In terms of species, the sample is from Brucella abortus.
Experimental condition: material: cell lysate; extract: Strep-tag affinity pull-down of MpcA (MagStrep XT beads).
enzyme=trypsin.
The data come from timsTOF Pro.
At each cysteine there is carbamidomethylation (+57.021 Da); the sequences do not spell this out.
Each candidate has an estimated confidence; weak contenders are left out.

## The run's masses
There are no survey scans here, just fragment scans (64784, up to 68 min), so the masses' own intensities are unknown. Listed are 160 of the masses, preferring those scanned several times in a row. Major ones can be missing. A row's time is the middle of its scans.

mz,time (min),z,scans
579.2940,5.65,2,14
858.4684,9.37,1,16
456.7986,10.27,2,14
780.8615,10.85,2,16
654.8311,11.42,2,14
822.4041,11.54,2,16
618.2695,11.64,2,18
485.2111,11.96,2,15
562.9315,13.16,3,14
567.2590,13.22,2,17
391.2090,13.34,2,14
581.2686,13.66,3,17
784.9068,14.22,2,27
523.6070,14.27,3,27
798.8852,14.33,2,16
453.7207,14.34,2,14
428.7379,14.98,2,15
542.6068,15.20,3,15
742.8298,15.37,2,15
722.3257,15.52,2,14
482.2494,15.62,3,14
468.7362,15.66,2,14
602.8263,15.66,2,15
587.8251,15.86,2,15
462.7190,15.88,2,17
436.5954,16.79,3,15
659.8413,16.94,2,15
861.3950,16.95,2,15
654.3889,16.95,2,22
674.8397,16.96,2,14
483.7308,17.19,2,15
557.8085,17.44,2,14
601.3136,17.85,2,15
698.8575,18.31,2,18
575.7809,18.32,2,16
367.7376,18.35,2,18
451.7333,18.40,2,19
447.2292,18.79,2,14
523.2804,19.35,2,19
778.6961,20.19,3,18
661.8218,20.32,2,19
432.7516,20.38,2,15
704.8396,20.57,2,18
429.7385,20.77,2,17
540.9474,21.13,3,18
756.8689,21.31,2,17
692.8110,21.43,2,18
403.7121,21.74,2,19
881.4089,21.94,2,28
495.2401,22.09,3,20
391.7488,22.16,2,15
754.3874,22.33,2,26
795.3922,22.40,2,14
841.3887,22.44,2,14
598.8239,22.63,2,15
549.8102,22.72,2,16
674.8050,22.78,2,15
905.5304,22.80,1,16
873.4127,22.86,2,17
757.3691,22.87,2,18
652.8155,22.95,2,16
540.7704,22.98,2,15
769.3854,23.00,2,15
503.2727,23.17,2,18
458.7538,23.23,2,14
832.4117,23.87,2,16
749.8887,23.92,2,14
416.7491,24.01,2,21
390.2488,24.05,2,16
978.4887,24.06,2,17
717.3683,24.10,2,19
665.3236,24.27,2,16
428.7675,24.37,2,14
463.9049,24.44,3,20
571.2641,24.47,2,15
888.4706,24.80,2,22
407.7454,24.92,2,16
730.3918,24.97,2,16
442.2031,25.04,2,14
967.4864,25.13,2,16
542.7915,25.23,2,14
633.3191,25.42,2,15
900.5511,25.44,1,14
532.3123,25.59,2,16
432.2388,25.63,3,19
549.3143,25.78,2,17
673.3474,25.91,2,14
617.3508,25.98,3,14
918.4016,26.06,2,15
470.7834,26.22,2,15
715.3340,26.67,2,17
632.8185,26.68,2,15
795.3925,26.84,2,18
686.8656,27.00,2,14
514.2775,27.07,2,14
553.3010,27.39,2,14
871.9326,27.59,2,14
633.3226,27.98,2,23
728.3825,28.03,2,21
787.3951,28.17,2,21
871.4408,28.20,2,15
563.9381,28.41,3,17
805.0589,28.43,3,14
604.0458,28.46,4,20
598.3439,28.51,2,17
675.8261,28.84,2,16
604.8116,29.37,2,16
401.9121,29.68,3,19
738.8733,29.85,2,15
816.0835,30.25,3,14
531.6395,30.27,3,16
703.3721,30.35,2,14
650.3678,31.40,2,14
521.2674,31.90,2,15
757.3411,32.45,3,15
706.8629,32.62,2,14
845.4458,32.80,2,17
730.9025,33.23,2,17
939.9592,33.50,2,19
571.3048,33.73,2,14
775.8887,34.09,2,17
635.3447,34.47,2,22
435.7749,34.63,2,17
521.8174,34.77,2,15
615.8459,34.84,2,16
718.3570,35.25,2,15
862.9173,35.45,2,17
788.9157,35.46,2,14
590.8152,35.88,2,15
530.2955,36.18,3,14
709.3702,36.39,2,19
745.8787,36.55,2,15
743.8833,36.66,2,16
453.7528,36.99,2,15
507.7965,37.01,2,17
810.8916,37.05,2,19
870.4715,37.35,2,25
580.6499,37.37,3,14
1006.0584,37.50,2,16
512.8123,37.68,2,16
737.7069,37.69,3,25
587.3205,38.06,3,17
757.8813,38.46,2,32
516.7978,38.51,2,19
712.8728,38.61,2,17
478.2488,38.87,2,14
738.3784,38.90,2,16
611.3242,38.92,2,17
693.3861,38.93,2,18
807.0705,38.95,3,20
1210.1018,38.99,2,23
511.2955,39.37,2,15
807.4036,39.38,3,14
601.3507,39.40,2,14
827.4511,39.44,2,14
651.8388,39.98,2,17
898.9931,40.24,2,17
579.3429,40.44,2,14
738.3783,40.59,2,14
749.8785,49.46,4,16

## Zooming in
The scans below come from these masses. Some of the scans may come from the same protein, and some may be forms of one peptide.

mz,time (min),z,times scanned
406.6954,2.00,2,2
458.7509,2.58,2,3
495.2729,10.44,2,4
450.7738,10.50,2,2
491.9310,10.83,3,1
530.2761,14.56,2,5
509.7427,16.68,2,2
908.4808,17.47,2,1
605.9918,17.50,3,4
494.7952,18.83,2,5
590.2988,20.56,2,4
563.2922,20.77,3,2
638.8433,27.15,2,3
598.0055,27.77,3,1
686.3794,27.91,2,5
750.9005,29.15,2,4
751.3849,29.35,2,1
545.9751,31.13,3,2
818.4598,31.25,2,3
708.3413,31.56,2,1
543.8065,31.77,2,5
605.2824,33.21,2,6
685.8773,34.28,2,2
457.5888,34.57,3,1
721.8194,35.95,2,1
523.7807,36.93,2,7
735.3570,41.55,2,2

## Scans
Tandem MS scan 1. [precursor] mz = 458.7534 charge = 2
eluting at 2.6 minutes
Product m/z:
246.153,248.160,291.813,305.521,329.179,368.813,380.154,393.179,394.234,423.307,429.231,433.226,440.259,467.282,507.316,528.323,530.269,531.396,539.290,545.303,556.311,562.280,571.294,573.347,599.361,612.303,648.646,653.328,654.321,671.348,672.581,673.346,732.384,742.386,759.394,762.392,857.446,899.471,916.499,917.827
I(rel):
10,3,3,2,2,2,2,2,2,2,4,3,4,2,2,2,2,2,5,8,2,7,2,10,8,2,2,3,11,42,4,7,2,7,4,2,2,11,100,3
What each peak is: y(2)+ 246.153, int(SQI) 329.179, a(5)+ 528.323, b(5)-NH3+ 539.290, y(5)+ 545.303, b(5)+ 556.311, b(6)-H2O+ 653.328, b(6)-NH3+ 654.321, b(6)+ 671.348, b(7)+ 742.386, parent+ 916.499
Hits:
1) RSQIADAR [95%]
Source protein: 3-mercaptopyruvate sulfurtransferase (BruAb1_1060, Q57D76)

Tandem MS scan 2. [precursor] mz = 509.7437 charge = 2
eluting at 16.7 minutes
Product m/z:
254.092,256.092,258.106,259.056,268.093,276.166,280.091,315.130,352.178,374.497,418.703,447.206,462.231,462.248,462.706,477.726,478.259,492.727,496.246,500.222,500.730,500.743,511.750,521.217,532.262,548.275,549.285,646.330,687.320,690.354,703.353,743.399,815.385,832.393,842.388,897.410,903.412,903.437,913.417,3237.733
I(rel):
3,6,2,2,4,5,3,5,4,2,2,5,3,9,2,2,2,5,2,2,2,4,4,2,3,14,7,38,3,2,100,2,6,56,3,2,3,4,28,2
What each peak is: y(2)+ 276.166, b(3)+ 315.130, y(6)++ 352.178, y(3)+ 462.248, parent-NH3++ 500.730, y(4)-NH3+ 532.262, y(4)+ 549.285, y(5)+ 646.330, y(6)+ 703.353, y(7)+ 832.393, y(8)+ 903.437
Hits:
1) NAEGPSWTR with an M+1 precursor [90%]
Source protein: 2-oxoglutarate dehydrogenase E1 component (sucA, Q57AX5)

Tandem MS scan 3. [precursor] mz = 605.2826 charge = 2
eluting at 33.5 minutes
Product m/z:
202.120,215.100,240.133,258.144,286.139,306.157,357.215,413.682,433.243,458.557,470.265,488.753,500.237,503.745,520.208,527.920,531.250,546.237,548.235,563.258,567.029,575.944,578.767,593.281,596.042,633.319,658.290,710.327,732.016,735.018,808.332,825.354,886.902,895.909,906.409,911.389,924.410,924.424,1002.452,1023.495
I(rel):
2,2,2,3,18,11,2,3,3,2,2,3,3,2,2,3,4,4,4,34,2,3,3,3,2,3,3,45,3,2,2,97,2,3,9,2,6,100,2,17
What each peak is: int(VD) 215.100, a(3)+ 258.144, b(3)+ 286.139, y(2)+ 306.157, b(5)+ 500.237, y(4)-NH3+ 546.237, y(4)+ 563.258, y(5)+ 710.327, y(6)-NH3+ 808.332, y(6)+ 825.354, y(7)-H2O+ 906.409, y(7)+ 924.424, y(8)+ 1023.495
Hits:
1) DAVVDFQEMR [99%]
Source protein: 3-mercaptopyruvate sulfurtransferase (BruAb1_1060, Q57D76)

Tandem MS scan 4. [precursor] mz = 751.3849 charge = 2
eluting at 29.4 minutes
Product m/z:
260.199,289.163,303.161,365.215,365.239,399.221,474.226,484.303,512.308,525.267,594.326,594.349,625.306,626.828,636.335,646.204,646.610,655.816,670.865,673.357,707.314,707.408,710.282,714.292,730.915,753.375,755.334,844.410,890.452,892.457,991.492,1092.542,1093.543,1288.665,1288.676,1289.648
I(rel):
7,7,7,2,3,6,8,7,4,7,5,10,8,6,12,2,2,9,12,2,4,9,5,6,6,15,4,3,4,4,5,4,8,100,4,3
What each peak is: y(2)+ 260.199, int(PVTTL) 512.308, b(6)-H2O+ 594.326, b(7)-H2O+ 707.408, y(8)+ 890.452, y(9)+ 991.492, y(10)+ 1092.542, y(12)+ 1288.665
Hits:
1) NVPVTTLSEN[+0.9840]GELK [70%]
Source protein: 3-mercaptopyruvate sulfurtransferase (BruAb1_1060, Q57D76), if the peptide is right

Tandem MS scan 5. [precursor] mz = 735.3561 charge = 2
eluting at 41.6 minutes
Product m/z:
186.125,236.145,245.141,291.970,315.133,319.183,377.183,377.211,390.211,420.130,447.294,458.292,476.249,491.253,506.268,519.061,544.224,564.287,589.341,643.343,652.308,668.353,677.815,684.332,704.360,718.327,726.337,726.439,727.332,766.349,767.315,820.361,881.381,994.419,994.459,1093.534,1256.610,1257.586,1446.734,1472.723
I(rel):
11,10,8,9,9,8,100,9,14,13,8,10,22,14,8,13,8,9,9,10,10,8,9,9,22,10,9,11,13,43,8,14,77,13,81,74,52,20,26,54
What each peak is: a(2)+ 186.125, b(3)+ 377.183, y(3)+ 390.211, b(4)+ 476.249, int(YVLD) 491.253, b(5)+ 589.341, y(5)+ 652.308, b(6)+ 704.360, parent-H2O++ 726.337, y(7)+ 766.349, y(8)+ 881.381, y(9)+ 994.459, y(10)+ 1093.534, y(11)+ 1256.610
Hits:
1) NVYVLDGGFDGWK [99%]
Source protein: 3-mercaptopyruvate sulfurtransferase (BruAb1_1060, Q57D76)

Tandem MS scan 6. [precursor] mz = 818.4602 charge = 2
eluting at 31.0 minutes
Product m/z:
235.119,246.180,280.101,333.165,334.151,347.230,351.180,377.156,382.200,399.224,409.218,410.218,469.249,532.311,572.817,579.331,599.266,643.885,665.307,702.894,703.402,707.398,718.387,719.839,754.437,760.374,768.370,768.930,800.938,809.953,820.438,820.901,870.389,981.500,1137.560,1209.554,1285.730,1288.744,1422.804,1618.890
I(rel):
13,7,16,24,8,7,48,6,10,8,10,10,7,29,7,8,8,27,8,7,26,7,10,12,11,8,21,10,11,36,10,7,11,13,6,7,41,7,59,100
What each peak is: int(HP) 235.119, y(2)+ 246.180, b(3)-H2O+ 333.165, b(3)-NH3+ 334.151, y(3)+ 347.230, b(3)+ 351.180, y(5)+ 532.311, y(13)-H2O++ 702.894, y(13)-NH3++ 703.402, b(7)-NH3+ 760.374, y(14)++ 768.930, parent-NH3++ 809.953, y(12)+ 1285.730, y(13)+ 1422.804
Hits:
1) VNHPSEILTIGQTVK [90%]
Source protein: 30S ribosomal protein S1 (rpsA, Q57FY6)

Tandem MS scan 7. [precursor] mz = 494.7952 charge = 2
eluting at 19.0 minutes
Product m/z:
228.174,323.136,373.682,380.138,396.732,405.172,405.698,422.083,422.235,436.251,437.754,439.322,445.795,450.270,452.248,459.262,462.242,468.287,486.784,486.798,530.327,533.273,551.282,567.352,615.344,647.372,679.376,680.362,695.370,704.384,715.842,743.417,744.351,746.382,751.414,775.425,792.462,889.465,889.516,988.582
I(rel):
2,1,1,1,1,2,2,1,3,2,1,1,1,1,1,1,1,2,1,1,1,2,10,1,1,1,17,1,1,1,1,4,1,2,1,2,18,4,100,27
What each peak is: y(7)++ 396.732, y(4)+ 422.235, y(8)-H2O++ 436.251, y(5)-H2O+ 533.273, y(5)+ 551.282, b(5)+ 567.352, y(6)+ 679.376, y(7)-NH3+ 775.425, y(7)+ 792.462, y(8)+ 889.516, parent+ 988.582
Hits:
1) VPLKEFGAK [99%]
Source protein: 30S ribosomal protein S1 (rpsA, Q57FY6)

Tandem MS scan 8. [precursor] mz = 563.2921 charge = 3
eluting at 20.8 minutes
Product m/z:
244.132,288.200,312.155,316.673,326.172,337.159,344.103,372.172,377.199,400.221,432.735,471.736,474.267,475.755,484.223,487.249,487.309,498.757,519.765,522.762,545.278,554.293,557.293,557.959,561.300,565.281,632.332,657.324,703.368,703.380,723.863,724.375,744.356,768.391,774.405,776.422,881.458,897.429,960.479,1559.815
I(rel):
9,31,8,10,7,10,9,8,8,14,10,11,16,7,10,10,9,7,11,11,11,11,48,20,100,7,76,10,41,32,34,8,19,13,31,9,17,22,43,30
What each peak is: y(2)+ 288.200, b(3)-NH3+ 312.155, y(6)++ 316.673, y(3)-NH3+ 400.221, y(10)-H2O++ 471.736, y(4)+ 474.267, b(11)-H2O++ 519.765, parent-H2O+++ 557.293, y(5)+ 561.300, y(6)+ 632.332, y(7)+ 703.368, y(15)++ 723.863, b(8)-NH3+ 768.391, y(8)+ 774.405, b(9)-NH3+ 897.429, y(10)+ 960.479, y(16)+ 1559.815
Hits:
1) QLSGDKVGEAAASGELR [99%]
Source protein: 30S ribosomal protein S1 (rpsA, Q57FY6)

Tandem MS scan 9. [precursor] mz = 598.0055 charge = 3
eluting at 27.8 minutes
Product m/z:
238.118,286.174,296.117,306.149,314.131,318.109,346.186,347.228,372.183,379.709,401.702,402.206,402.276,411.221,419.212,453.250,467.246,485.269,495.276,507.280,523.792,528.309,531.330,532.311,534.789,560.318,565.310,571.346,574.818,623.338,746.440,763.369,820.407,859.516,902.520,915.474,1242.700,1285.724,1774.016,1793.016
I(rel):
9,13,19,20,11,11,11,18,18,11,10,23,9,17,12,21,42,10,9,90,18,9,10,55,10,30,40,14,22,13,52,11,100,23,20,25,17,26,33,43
Compared with scan 6, the neutral mass is about 156.09 Da heavier. Recurring here: scan 6's y(3)+, y(5)+ and y(12)+. Shifted by that mass: scan 6's b(3)+ to 507.280 (b(4)+ here).
What each peak is: b(6)++ 346.186, y(3)+ 347.228, b(7)-H2O++ 401.702, b(8)++ 467.246, b(4)+ 507.280, b(9)++ 523.792, y(5)+ 532.311, b(10)-H2O++ 565.310, y(7)+ 746.440, b(7)+ 820.407, y(8)+ 859.516, b(8)-H2O+ 915.474, b(11)-H2O+ 1242.700, y(12)+ 1285.724
Hits:
1) RVNHPSEILTIGQTVK [90%]
Source protein: 30S ribosomal protein S1 (rpsA, Q57FY6)

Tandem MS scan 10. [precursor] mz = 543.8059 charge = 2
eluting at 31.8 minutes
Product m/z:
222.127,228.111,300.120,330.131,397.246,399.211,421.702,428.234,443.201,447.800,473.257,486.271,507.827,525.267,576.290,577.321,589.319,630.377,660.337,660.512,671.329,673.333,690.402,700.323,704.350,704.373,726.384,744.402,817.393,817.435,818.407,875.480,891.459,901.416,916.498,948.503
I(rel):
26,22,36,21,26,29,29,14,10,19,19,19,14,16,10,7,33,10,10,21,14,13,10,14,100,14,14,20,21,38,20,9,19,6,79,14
What each peak is: int(DVD) 330.131, y(5)+ 589.319, y(6)+ 704.350, y(7)+ 817.435, y(8)+ 916.498
Hits:
1) AVVLDVDVEK [90%]
Source protein: 30S ribosomal protein S1 (rpsA, Q57FY6)

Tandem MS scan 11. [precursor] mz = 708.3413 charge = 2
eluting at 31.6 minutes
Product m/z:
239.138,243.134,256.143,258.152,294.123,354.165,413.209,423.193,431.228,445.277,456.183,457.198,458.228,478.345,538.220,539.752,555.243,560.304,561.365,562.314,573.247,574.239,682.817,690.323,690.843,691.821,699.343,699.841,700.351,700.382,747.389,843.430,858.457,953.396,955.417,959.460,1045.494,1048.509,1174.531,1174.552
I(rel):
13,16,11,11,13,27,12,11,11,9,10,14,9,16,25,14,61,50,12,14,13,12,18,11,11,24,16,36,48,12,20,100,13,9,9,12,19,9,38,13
What each peak is: int(LE) 243.134, b(3)-NH3+ 354.165, y(8)-H2O++ 413.209, y(5)+ 445.277, b(4)+ 458.228, b(5)-H2O+ 555.243, y(6)+ 560.304, b(5)+ 573.247, parent-H2O++ 699.343, parent-NH3++ 699.841, y(8)+ 843.430, b(8)-H2O+ 953.396, y(10)+ 1045.494, y(11)+ 1174.531
Hits:
1) QLESDPWDGIGAK [99%]
Source protein: 30S ribosomal protein S1 (rpsA, Q57FY6)

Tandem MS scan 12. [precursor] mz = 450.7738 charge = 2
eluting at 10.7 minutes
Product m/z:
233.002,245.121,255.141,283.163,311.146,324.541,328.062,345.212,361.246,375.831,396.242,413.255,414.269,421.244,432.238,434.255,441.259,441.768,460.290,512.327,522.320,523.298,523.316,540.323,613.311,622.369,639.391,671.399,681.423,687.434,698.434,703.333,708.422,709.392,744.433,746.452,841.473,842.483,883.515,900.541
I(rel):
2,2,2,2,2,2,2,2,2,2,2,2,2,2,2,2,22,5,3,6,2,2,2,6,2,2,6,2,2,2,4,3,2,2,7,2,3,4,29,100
What each peak is: y(2)-NH3+ 245.121, b(3)-NH3+ 311.146, b(4)+ 441.259, parent-H2O++ 441.768, y(4)+ 460.290, a(5)+ 512.327, b(5)-NH3+ 523.298, b(5)+ 540.323, b(6)-NH3+ 622.369, b(6)+ 639.391, b(7)-NH3+ 709.392, y(7)+ 744.433
Hits:
1) RGNIVVSR [99%]
Source protein: 30S ribosomal protein S1 (rpsA, Q57FY6)

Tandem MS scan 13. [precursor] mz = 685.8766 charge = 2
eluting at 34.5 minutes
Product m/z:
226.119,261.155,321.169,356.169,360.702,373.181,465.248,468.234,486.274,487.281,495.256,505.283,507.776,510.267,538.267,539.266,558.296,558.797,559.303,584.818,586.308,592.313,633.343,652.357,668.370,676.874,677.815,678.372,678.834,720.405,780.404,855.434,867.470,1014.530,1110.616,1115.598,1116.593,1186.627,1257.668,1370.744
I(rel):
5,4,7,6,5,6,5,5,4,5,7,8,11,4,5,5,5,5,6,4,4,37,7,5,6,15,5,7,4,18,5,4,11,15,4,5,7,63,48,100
What each peak is: y(2)+ 261.155, y(6)++ 360.702, b(5)-H2O+ 486.274, y(4)+ 495.256, y(8)++ 507.776, y(9)++ 558.296, y(9)++ M+1 558.797, y(9)++ M+2 559.303, y(10)-H2O++ 584.818, y(5)+ 592.313, b(6)-H2O+ 633.343, parent-H2O++ 676.874, y(6)+ 720.405, y(7)+ 867.470, y(8)+ 1014.530, b(10)+ 1110.616, y(9)+ 1115.598, y(9)+ M+1 1116.593, y(10)+ 1186.627, y(11)+ 1257.668, parent+ 1370.744
Hits:
1) IAATFFKPSFNK [99%]
Source protein: 3-mercaptopyruvate sulfurtransferase (BruAb1_1060, Q57D76)

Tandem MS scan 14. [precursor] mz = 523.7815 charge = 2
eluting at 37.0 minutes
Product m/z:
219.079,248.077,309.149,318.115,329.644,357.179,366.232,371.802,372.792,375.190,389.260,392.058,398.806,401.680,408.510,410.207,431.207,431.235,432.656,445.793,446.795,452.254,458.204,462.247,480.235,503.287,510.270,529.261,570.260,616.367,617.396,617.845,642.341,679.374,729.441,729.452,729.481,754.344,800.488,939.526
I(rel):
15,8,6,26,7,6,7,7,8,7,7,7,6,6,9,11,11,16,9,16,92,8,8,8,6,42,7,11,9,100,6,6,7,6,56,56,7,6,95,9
What each peak is: a(2)+ 219.079, b(3)+ 318.115, int(IDAG) 357.179, y(5)+ 503.287, y(6)+ 616.367, y(7)+ 729.452, y(8)+ 800.488
Hits:
1) DMAIIDAGLK [90%]
Source protein: 30S ribosomal protein S1 (rpsA, Q57FY6)

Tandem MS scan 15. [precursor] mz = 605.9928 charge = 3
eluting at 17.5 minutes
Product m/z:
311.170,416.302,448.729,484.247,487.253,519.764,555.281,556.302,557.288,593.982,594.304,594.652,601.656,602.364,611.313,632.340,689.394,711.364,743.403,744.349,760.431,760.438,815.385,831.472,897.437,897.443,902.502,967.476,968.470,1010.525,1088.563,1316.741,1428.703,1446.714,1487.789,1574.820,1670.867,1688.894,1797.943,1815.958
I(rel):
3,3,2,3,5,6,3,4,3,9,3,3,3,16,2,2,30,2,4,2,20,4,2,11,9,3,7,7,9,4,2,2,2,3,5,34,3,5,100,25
Against scan 8, the neutral mass is about 128.10 Da heavier. Shifted by that mass: scan 8's y(2)+ to 416.302 (y(3)+ here), y(4)+ to 602.364 (y(5)+ here), y(5)+ to 689.394 (y(6)+ here), y(6)+ to 760.431 (y(7)+ here), y(7)+ to 831.472 (y(8)+ here).
What each peak is: b(3)-H2O+ 311.170, y(3)+ 416.302, b(9)-H2O++ 448.729, b(10)-H2O++ 484.247, b(11)-H2O++ 519.764, b(12)-H2O++ 555.281, y(5)+ 602.364, b(6)-H2O+ 611.313, y(6)+ 689.394, b(7)-NH3+ 711.364, y(7)-NH3+ 743.403, y(7)+ 760.431, y(8)+ 831.472, b(9)-NH3+ 897.437, y(9)+ 902.502, b(10)-H2O+ 967.476, b(10)-NH3+ 968.470, y(11)+ 1088.563, y(15)+ 1487.789, y(16)+ 1574.820, y(17)-NH3+ 1670.867, parent+ 1815.958
Hits:
1) QLSGDKVGEAAASGELRK [99%]
Source protein: 30S ribosomal protein S1 (rpsA, Q57FY6)

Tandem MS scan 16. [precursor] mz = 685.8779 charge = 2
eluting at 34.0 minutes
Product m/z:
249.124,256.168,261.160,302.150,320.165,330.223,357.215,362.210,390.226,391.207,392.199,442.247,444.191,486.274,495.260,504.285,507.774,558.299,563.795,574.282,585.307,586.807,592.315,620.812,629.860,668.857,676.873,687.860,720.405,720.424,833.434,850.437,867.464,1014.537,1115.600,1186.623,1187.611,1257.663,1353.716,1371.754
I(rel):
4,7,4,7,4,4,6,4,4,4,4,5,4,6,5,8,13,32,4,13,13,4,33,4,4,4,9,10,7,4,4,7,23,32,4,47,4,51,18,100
Same precursor as scan 13. The peaks in common include that scan's y(6)+, y(7)+, y(8)+, y(8)++, y(9)+, y(9)++, y(10)+ and y(11)+.
What each peak is: int(TF) 249.124, b(3)+ 256.168, y(2)+ 261.160, b(4)+ 357.215, b(7)++ 390.226, b(5)-H2O+ 486.274, y(4)+ 495.260, b(5)+ 504.285, y(8)++ 507.774, y(9)++ 558.299, y(10)-NH3++ 585.307, y(5)+ 592.315, y(11)-NH3++ 620.812, parent-H2O++ 676.873, y(6)+ 720.405, y(7)-NH3+ 850.437, y(7)+ 867.464, y(8)+ 1014.537, y(9)+ 1115.600, y(10)+ 1186.623, y(11)+ 1257.663
Hits:
1) IAATFFKPSFNK [99%]
Source protein: 3-mercaptopyruvate sulfurtransferase (BruAb1_1060, Q57D76)

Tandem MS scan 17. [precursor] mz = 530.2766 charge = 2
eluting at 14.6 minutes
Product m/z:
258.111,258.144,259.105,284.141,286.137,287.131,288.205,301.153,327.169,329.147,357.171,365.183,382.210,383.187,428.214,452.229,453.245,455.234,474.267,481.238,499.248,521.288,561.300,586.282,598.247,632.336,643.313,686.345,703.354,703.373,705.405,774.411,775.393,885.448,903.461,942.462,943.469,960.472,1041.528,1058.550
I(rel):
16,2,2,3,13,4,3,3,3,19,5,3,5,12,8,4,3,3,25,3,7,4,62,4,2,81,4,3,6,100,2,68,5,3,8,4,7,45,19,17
Relative to scan 8, the neutral mass is about 628.32 Da lighter. Recurring here: that scan's y(2)+, y(4)+, y(5)+, y(6)+, y(7)+, y(8)+ and y(10)+.
What each peak is: int(GEA) 258.111, a(3)+ 258.144, b(3)+ 286.137, y(2)+ 288.205, int(AAAS) 301.153, int(GEAA) 329.147, b(4)+ 357.171, b(5)+ 428.214, y(9)++ 452.229, y(4)+ 474.267, b(6)-H2O+ 481.238, b(6)+ 499.248, y(5)+ 561.300, b(7)+ 586.282, y(6)+ 632.336, b(8)+ 643.313, y(7)-NH3+ 686.345, y(7)+ 703.373, y(8)+ 774.411, y(9)+ 903.461, y(10)-H2O+ 942.462, y(10)+ 960.472
Hits:
1) VGEAAASGELR [99%]
Source protein: 30S ribosomal protein S1 (rpsA, Q57FY6)

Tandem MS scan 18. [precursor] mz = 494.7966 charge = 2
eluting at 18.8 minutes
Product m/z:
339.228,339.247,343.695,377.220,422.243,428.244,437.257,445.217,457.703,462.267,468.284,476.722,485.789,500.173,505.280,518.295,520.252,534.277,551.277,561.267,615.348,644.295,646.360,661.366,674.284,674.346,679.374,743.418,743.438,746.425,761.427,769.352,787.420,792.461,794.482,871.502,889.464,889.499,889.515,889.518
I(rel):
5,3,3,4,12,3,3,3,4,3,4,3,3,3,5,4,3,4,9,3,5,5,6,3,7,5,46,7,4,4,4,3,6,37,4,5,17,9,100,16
Same precursor as scan 7 and at about the same time. Shared peaks include that scan's y(4)+, y(5)+, y(6)+, y(7)+ and y(8)+.
What each peak is: b(7)-H2O++ 377.220, y(4)+ 422.243, int(PLKE) 468.284, parent-H2O++ 485.789, int(LKEF) 518.295, y(5)+ 551.277, int(PLKEF) 615.348, y(6)-H2O+ 661.366, y(6)+ 679.374, y(7)+ 792.461, y(8)-H2O+ 871.502, y(8)+ 889.515
Hits:
1) VPLKEFGAK [99%]
Source protein: 30S ribosomal protein S1 (rpsA, Q57FY6)

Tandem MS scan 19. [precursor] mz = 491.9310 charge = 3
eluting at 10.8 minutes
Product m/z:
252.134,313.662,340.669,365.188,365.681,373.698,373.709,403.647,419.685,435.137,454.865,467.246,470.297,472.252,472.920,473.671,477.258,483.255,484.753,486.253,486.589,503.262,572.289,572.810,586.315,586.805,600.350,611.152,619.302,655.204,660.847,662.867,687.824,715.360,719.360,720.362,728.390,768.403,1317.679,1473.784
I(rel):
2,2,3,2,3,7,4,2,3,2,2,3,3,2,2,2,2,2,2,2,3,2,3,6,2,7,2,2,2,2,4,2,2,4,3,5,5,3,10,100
What each peak is: y(4)++ 252.134, y(6)-NH3++ 365.188, y(6)++ 373.698, b(8)-H2O++ 477.258, parent-NH3+++ 486.253, parent-NH3+++ M+1 486.589, y(4)+ 503.262, b(10)++ 586.315, b(6)+ 728.390, y(11)+ 1317.679, parent+ 1473.784
Hits:
1) RTVLEESRAEQR [90%]
Source protein: 30S ribosomal protein S1 (rpsA, Q57FY6)

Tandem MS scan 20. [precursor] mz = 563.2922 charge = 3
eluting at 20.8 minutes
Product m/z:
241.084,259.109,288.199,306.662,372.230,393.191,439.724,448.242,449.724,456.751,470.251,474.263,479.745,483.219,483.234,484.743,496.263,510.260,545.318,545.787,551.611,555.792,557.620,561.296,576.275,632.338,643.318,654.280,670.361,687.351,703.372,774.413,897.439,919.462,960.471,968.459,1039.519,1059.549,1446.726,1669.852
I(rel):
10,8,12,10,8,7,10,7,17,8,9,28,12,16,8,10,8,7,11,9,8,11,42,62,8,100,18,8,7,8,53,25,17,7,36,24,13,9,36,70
The same precursor as scan 8 and at about the same time. Shared peaks include that scan's y(2)+, y(4)+, y(5)+, y(6)+, y(7)+, y(8)+ and y(10)+.
What each peak is: y(2)+ 288.199, y(4)+ 474.263, b(5)-H2O+ 483.219, b(10)-NH3++ 484.743, parent-NH3+++ 557.620, y(5)+ 561.296, y(6)+ 632.338, y(13)-NH3++ 643.318, y(7)+ 703.372, y(8)+ 774.413, b(9)-NH3+ 897.439, y(10)+ 960.471, b(10)-NH3+ 968.459, b(11)-NH3+ 1039.519, y(11)+ 1059.549, y(15)+ 1446.726
Hits:
1) QLSGDKVGEAAASGELR [99%]
Source protein: 30S ribosomal protein S1 (rpsA, Q57FY6)

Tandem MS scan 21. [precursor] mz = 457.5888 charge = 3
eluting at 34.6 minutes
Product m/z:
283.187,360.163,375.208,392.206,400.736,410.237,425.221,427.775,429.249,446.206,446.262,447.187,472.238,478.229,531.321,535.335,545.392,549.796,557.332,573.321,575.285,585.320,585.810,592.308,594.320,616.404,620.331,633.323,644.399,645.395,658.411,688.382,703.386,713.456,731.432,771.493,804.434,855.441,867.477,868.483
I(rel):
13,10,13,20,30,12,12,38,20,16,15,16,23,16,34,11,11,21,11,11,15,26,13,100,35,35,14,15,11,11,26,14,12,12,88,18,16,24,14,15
What each peak is: y(4)-NH3+ 478.229, y(5)-NH3+ 575.285, y(5)+ 592.308, y(11)-H2O++ 620.331, y(6)-NH3+ 703.386, y(7)+ 867.477, y(7)+ M+1 868.483
Hits:
1) IAATFFKPSFNK [60%]
Source protein: 3-mercaptopyruvate sulfurtransferase (BruAb1_1060, Q57D76), if the peptide is right

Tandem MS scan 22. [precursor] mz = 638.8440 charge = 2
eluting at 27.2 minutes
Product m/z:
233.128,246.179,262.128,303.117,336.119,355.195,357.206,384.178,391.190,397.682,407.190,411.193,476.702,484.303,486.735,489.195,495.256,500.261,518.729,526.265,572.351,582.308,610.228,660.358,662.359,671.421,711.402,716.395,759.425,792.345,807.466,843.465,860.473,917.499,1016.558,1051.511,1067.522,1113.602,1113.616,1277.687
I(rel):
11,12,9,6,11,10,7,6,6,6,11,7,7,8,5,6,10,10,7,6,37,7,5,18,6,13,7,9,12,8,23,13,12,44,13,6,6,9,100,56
What each peak is: a(2)+ 233.128, y(2)+ 246.179, int(PVGT) 355.195, y(3)-H2O+ 357.206, y(6)+ 660.358, b(7)+ 716.395, y(7)+ 759.425, y(8)+ 860.473, y(9)+ 917.499, y(10)+ 1016.558, y(11)+ 1113.616
Hits:
1) YPVGTVVEGEVK [99%]
Source protein: 30S ribosomal protein S1 (rpsA, Q57FY6)

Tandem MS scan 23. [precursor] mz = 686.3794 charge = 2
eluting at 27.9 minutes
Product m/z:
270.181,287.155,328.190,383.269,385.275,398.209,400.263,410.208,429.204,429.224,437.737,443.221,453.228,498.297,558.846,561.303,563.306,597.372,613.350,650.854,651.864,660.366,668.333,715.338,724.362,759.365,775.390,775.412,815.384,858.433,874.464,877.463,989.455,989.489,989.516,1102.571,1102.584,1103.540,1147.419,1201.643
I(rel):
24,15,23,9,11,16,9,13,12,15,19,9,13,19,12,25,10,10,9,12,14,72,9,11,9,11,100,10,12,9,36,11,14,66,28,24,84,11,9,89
Compared with scan 10, the neutral mass is about 285.15 Da heavier. Moved by the same mass: that scan's y(5)+ to 874.464 (y(7)+ here), y(6)+ to 989.489 (y(8)+ here), y(7)+ to 1102.571 (y(9)+ here), y(8)+ to 1201.643 (y(10)+ here).
What each peak is: b(3)+ 270.181, int(VLD) 328.190, b(4)+ 383.269, y(7)-NH3++ 429.224, y(7)++ 437.737, b(5)+ 498.297, y(4)+ 561.303, b(6)+ 597.372, y(11)++ 650.854, y(5)+ 660.366, y(6)+ 775.390, y(7)+ 874.464, y(8)+ 989.489, y(9)+ 1102.571, y(10)+ 1201.643
Hits:
1) AVVLDVDVEKER [99%]
Source protein: 30S ribosomal protein S1 (rpsA, Q57FY6)

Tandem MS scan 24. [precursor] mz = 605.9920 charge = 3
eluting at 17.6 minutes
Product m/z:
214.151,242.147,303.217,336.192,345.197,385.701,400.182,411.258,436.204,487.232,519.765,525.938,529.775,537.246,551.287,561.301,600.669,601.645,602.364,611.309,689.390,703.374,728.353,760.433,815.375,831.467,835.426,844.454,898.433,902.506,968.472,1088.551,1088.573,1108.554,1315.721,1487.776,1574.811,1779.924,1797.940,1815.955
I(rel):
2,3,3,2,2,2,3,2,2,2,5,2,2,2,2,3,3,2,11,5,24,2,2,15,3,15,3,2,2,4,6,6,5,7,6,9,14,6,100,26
Same precursor as scan 15 and at about the same time. The peaks in common include scan 15's y(5)+, y(6)+, y(7)+, y(8)+, y(9)+, y(11)+, y(15)+ and y(16)+.
What each peak is: a(2)+ 214.151, b(2)+ 242.147, y(2)+ 303.217, y(6)-H2O++ 336.192, y(6)++ 345.197, b(11)-H2O++ 519.765, y(5)+ 602.364, b(6)-H2O+ 611.309, y(6)+ 689.390, y(7)+ 760.433, y(8)+ 831.467, b(17)++ 835.426, y(17)++ 844.454, y(9)+ 902.506, b(10)-NH3+ 968.472, y(11)+ 1088.573, y(13)+ 1315.721, y(15)+ 1487.776, y(16)+ 1574.811, parent+ 1815.955
Hits:
1) QLSGDKVGEAAASGELRK [99%]
Source protein: 30S ribosomal protein S1 (rpsA, Q57FY6)

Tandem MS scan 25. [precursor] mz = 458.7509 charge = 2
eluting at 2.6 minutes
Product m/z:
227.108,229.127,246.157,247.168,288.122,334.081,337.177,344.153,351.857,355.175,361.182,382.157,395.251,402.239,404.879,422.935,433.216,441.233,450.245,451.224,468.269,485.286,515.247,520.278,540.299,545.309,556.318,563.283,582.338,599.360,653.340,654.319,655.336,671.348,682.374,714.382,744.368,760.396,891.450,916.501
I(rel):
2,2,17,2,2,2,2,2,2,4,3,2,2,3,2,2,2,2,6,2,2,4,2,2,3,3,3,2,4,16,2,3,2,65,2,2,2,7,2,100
The same precursor as scan 1 and at about the same time. Recurring here: that scan's b(5)+, b(6)+, y(2)+ and y(5)+.
What each peak is: y(2)-NH3+ 229.127, y(2)+ 246.157, y(3)-NH3+ 344.153, b(3)-NH3+ 355.175, y(3)+ 361.182, parent-NH3++ 450.245, b(4)+ 485.286, y(5)+ 545.309, b(5)+ 556.318, b(6)-H2O+ 653.340, b(6)-NH3+ 654.319, b(6)+ 671.348, y(7)+ 760.396, parent+ 916.501
Hits:
1) RSQIADAR [99%]
Source protein: 3-mercaptopyruvate sulfurtransferase (BruAb1_1060, Q57D76)

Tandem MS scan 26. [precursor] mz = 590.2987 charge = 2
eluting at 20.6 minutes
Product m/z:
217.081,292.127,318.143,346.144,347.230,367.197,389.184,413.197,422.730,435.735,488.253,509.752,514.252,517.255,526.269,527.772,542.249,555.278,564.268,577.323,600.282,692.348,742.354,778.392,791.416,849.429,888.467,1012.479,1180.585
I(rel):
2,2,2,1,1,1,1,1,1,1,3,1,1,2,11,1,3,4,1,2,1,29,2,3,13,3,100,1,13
What each peak is: int(TD) 217.081, b(3)+ 292.127, int(GYP) 318.143, y(3)+ 347.230, b(4)+ 389.184, y(8)-H2O++ 435.735, b(5)+ 488.253, y(9)++ 526.269, int(PVTDE) 542.249, y(6)+ 692.348, y(7)+ 791.416, y(8)+ 888.467
Hits:
1) AGYPVTDEVTK [99%]
Source protein: 3-mercaptopyruvate sulfurtransferase (BruAb1_1060, Q57D76)

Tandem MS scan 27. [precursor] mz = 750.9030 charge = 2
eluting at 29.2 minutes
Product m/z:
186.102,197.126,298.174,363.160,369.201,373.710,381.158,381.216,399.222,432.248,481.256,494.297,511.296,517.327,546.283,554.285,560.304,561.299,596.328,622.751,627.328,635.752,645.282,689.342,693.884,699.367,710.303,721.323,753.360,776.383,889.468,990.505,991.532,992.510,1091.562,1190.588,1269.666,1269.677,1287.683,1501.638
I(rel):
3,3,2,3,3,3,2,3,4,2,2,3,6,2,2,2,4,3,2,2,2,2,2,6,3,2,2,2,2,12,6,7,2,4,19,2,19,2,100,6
What each peak is: int(PVTT) 399.222, b(5)+ 511.296, y(10)++ 546.283, y(5)+ 560.304, y(6)+ 689.342, y(13)++ 693.884, y(7)+ 776.383, y(8)+ 889.468, y(9)+ 990.505, y(10)+ 1091.562, y(12)-H2O+ 1269.666, y(12)+ 1287.683
Hits:
1) NVPVTTLSENGELK [99%]
Source protein: 3-mercaptopyruvate sulfurtransferase (BruAb1_1060, Q57D76)

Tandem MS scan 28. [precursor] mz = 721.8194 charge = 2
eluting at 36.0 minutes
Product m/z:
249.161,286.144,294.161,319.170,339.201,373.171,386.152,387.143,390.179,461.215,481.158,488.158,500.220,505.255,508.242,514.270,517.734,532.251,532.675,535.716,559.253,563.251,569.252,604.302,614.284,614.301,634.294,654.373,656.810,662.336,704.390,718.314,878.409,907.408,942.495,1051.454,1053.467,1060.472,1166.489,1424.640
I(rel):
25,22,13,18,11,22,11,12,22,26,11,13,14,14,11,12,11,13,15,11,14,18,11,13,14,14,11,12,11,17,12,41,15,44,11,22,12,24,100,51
What each peak is: a(2)+ 249.161, y(3)+ 319.170, y(4)+ 505.255, y(5)+ 634.294, y(7)+ 907.408, y(9)+ 1051.454, y(10)+ 1166.489
Hits:
1) LYDGSWSEWGSR [99%]
Source protein: 3-mercaptopyruvate sulfurtransferase (BruAb1_1060, Q57D76)

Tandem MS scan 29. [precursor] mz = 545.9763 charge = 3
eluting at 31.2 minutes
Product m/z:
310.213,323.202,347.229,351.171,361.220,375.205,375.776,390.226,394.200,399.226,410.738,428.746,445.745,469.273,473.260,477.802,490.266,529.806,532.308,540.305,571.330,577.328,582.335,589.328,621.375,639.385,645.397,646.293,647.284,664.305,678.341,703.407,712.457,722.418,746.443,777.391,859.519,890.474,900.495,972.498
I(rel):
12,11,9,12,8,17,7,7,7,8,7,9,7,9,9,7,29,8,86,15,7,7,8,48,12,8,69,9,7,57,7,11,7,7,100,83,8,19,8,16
The same neutral mass as scan 6, at another charge and at about the same time. Recurring here: scan 6's b(3)+, y(3)+ and y(5)+.
What each peak is: y(6)++ 323.202, y(3)+ 347.229, b(3)+ 351.171, b(8)++ 445.745, y(9)-H2O++ 477.802, y(5)+ 532.308, parent-NH3+++ 540.305, y(6)+ 645.397, b(6)-H2O+ 646.293, b(6)-NH3+ 647.284, b(6)+ 664.305, y(7)+ 746.443, b(7)+ 777.391, y(8)+ 859.519, b(8)+ 890.474
Hits:
1) VNHPSEILTIGQTVK [99%]
Source protein: 30S ribosomal protein S1 (rpsA, Q57FY6)

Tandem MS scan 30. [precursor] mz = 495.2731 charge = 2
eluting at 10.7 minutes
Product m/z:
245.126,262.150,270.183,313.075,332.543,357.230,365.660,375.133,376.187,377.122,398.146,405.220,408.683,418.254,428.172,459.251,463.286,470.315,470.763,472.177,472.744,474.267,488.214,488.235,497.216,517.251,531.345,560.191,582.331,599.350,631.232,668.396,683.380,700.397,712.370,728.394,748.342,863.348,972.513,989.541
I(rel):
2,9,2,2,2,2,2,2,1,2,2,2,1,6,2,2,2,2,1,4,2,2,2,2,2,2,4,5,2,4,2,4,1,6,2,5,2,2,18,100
What each peak is: y(2)-NH3+ 245.126, y(2)+ 262.150, b(3)+ 357.230, b(4)+ 470.315, b(5)-NH3+ 582.331, b(5)+ 599.350, a(6)+ 700.397, b(6)+ 728.394, parent+ 989.541
Hits:
1) RTVLEESR [90%]
Source protein: 30S ribosomal protein S1 (rpsA, Q57FY6)

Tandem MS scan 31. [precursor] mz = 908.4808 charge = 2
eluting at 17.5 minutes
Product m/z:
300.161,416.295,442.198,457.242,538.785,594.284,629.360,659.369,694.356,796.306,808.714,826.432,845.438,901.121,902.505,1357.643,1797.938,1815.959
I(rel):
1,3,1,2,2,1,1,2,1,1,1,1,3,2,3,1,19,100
What each peak is: y(3)+ 416.295, b(17)-H2O++ 826.432, y(9)+ 902.505, parent+ 1815.959
Hits:
1) QLSGDKVGEAAASGELRK [60%]
Source protein: 30S ribosomal protein S1 (rpsA, Q57FY6), if the peptide is right

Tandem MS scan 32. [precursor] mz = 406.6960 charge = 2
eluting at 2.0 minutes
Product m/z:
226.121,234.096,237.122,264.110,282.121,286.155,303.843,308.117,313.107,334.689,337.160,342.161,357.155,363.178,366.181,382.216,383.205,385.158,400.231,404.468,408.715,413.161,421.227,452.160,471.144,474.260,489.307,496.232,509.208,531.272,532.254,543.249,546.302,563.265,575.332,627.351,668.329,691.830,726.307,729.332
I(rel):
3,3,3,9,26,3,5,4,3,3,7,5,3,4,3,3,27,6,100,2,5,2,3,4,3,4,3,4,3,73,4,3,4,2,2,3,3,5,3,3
What each peak is: int(PGA) 226.121, b(3)-H2O+ 264.110, b(3)+ 282.121, y(3)-NH3+ 286.155, y(7)++ 363.178, y(4)-NH3+ 383.205, y(4)+ 400.231, b(4)+ 413.161, y(5)+ 531.272, y(6)+ 668.329
Hits:
1) SGHMPGAR [99%]
Source protein: 3-mercaptopyruvate sulfurtransferase (BruAb1_1060, Q57D76)

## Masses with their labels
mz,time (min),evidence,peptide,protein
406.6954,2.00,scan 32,SGHMPGAR,3-mercaptopyruvate sulfurtransferase (Q57D76)
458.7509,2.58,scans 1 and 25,RSQIADAR,3-mercaptopyruvate sulfurtransferase (Q57D76)
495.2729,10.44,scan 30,RTVLEESR,rpsA
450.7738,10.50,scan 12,RGNIVVSR,rpsA
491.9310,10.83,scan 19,RTVLEESRAEQR,rpsA
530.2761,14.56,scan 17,VGEAAASGELR,rpsA
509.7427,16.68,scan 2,NAEGPSWTR with an M+1 precursor,sucA
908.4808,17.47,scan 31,QLSGDKVGEAAASGELRK (uncertain),"rpsA, if the peptide is right"
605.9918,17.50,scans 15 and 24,QLSGDKVGEAAASGELRK,rpsA
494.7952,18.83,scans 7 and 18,VPLKEFGAK,rpsA
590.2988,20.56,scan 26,AGYPVTDEVTK,3-mercaptopyruvate sulfurtransferase (Q57D76)
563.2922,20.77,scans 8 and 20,QLSGDKVGEAAASGELR,rpsA
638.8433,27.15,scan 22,YPVGTVVEGEVK,rpsA
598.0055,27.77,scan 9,RVNHPSEILTIGQTVK,rpsA
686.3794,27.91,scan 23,AVVLDVDVEKER,rpsA
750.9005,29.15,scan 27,NVPVTTLSENGELK,3-mercaptopyruvate sulfurtransferase (Q57D76)
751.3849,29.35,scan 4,NVPVTTLSEN[+0.9840]GELK (uncertain),"3-mercaptopyruvate sulfurtransferase (Q57D76), if the peptide is right"
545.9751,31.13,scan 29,VNHPSEILTIGQTVK,rpsA
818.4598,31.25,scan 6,VNHPSEILTIGQTVK,rpsA
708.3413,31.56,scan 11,QLESDPWDGIGAK,rpsA
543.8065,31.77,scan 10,AVVLDVDVEK,rpsA
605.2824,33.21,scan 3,DAVVDFQEMR,3-mercaptopyruvate sulfurtransferase (Q57D76)
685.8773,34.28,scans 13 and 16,IAATFFKPSFNK,3-mercaptopyruvate sulfurtransferase (Q57D76)
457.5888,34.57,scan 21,IAATFFKPSFNK (uncertain),"3-mercaptopyruvate sulfurtransferase (Q57D76), if the peptide is right"
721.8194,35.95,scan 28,LYDGSWSEWGSR,3-mercaptopyruvate sulfurtransferase (Q57D76)
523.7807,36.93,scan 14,DMAIIDAGLK,rpsA
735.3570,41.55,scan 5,NVYVLDGGFDGWK,3-mercaptopyruvate sulfurtransferase (Q57D76)

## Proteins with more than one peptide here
- Scans 1, 3, 5, 13, 16, 25, 26, 27, 28 and 32: 8 peptides of 3-mercaptopyruvate sulfurtransferase (BruAb1_1060, Q57D76). These scans cover residues 116-128, 130-162, 169-176, 194-215 and 262-273 of its 284 residues. Scans 4 and 21 may belong here too.
- Scans 6, 7, 8, 9, 10, 11, 12, 14, 15, 17, 18, 19, 20, 22, 23, 24, 29 and 30: 14 peptides of 30S ribosomal protein S1 (rpsA, Q57FY6). These scans cover residues 40-49, 54-62, 169-188, 233-248, 267-279, 367-378, 423-434 and 441-458 of its 566 residues. Scan 31 may belong here too.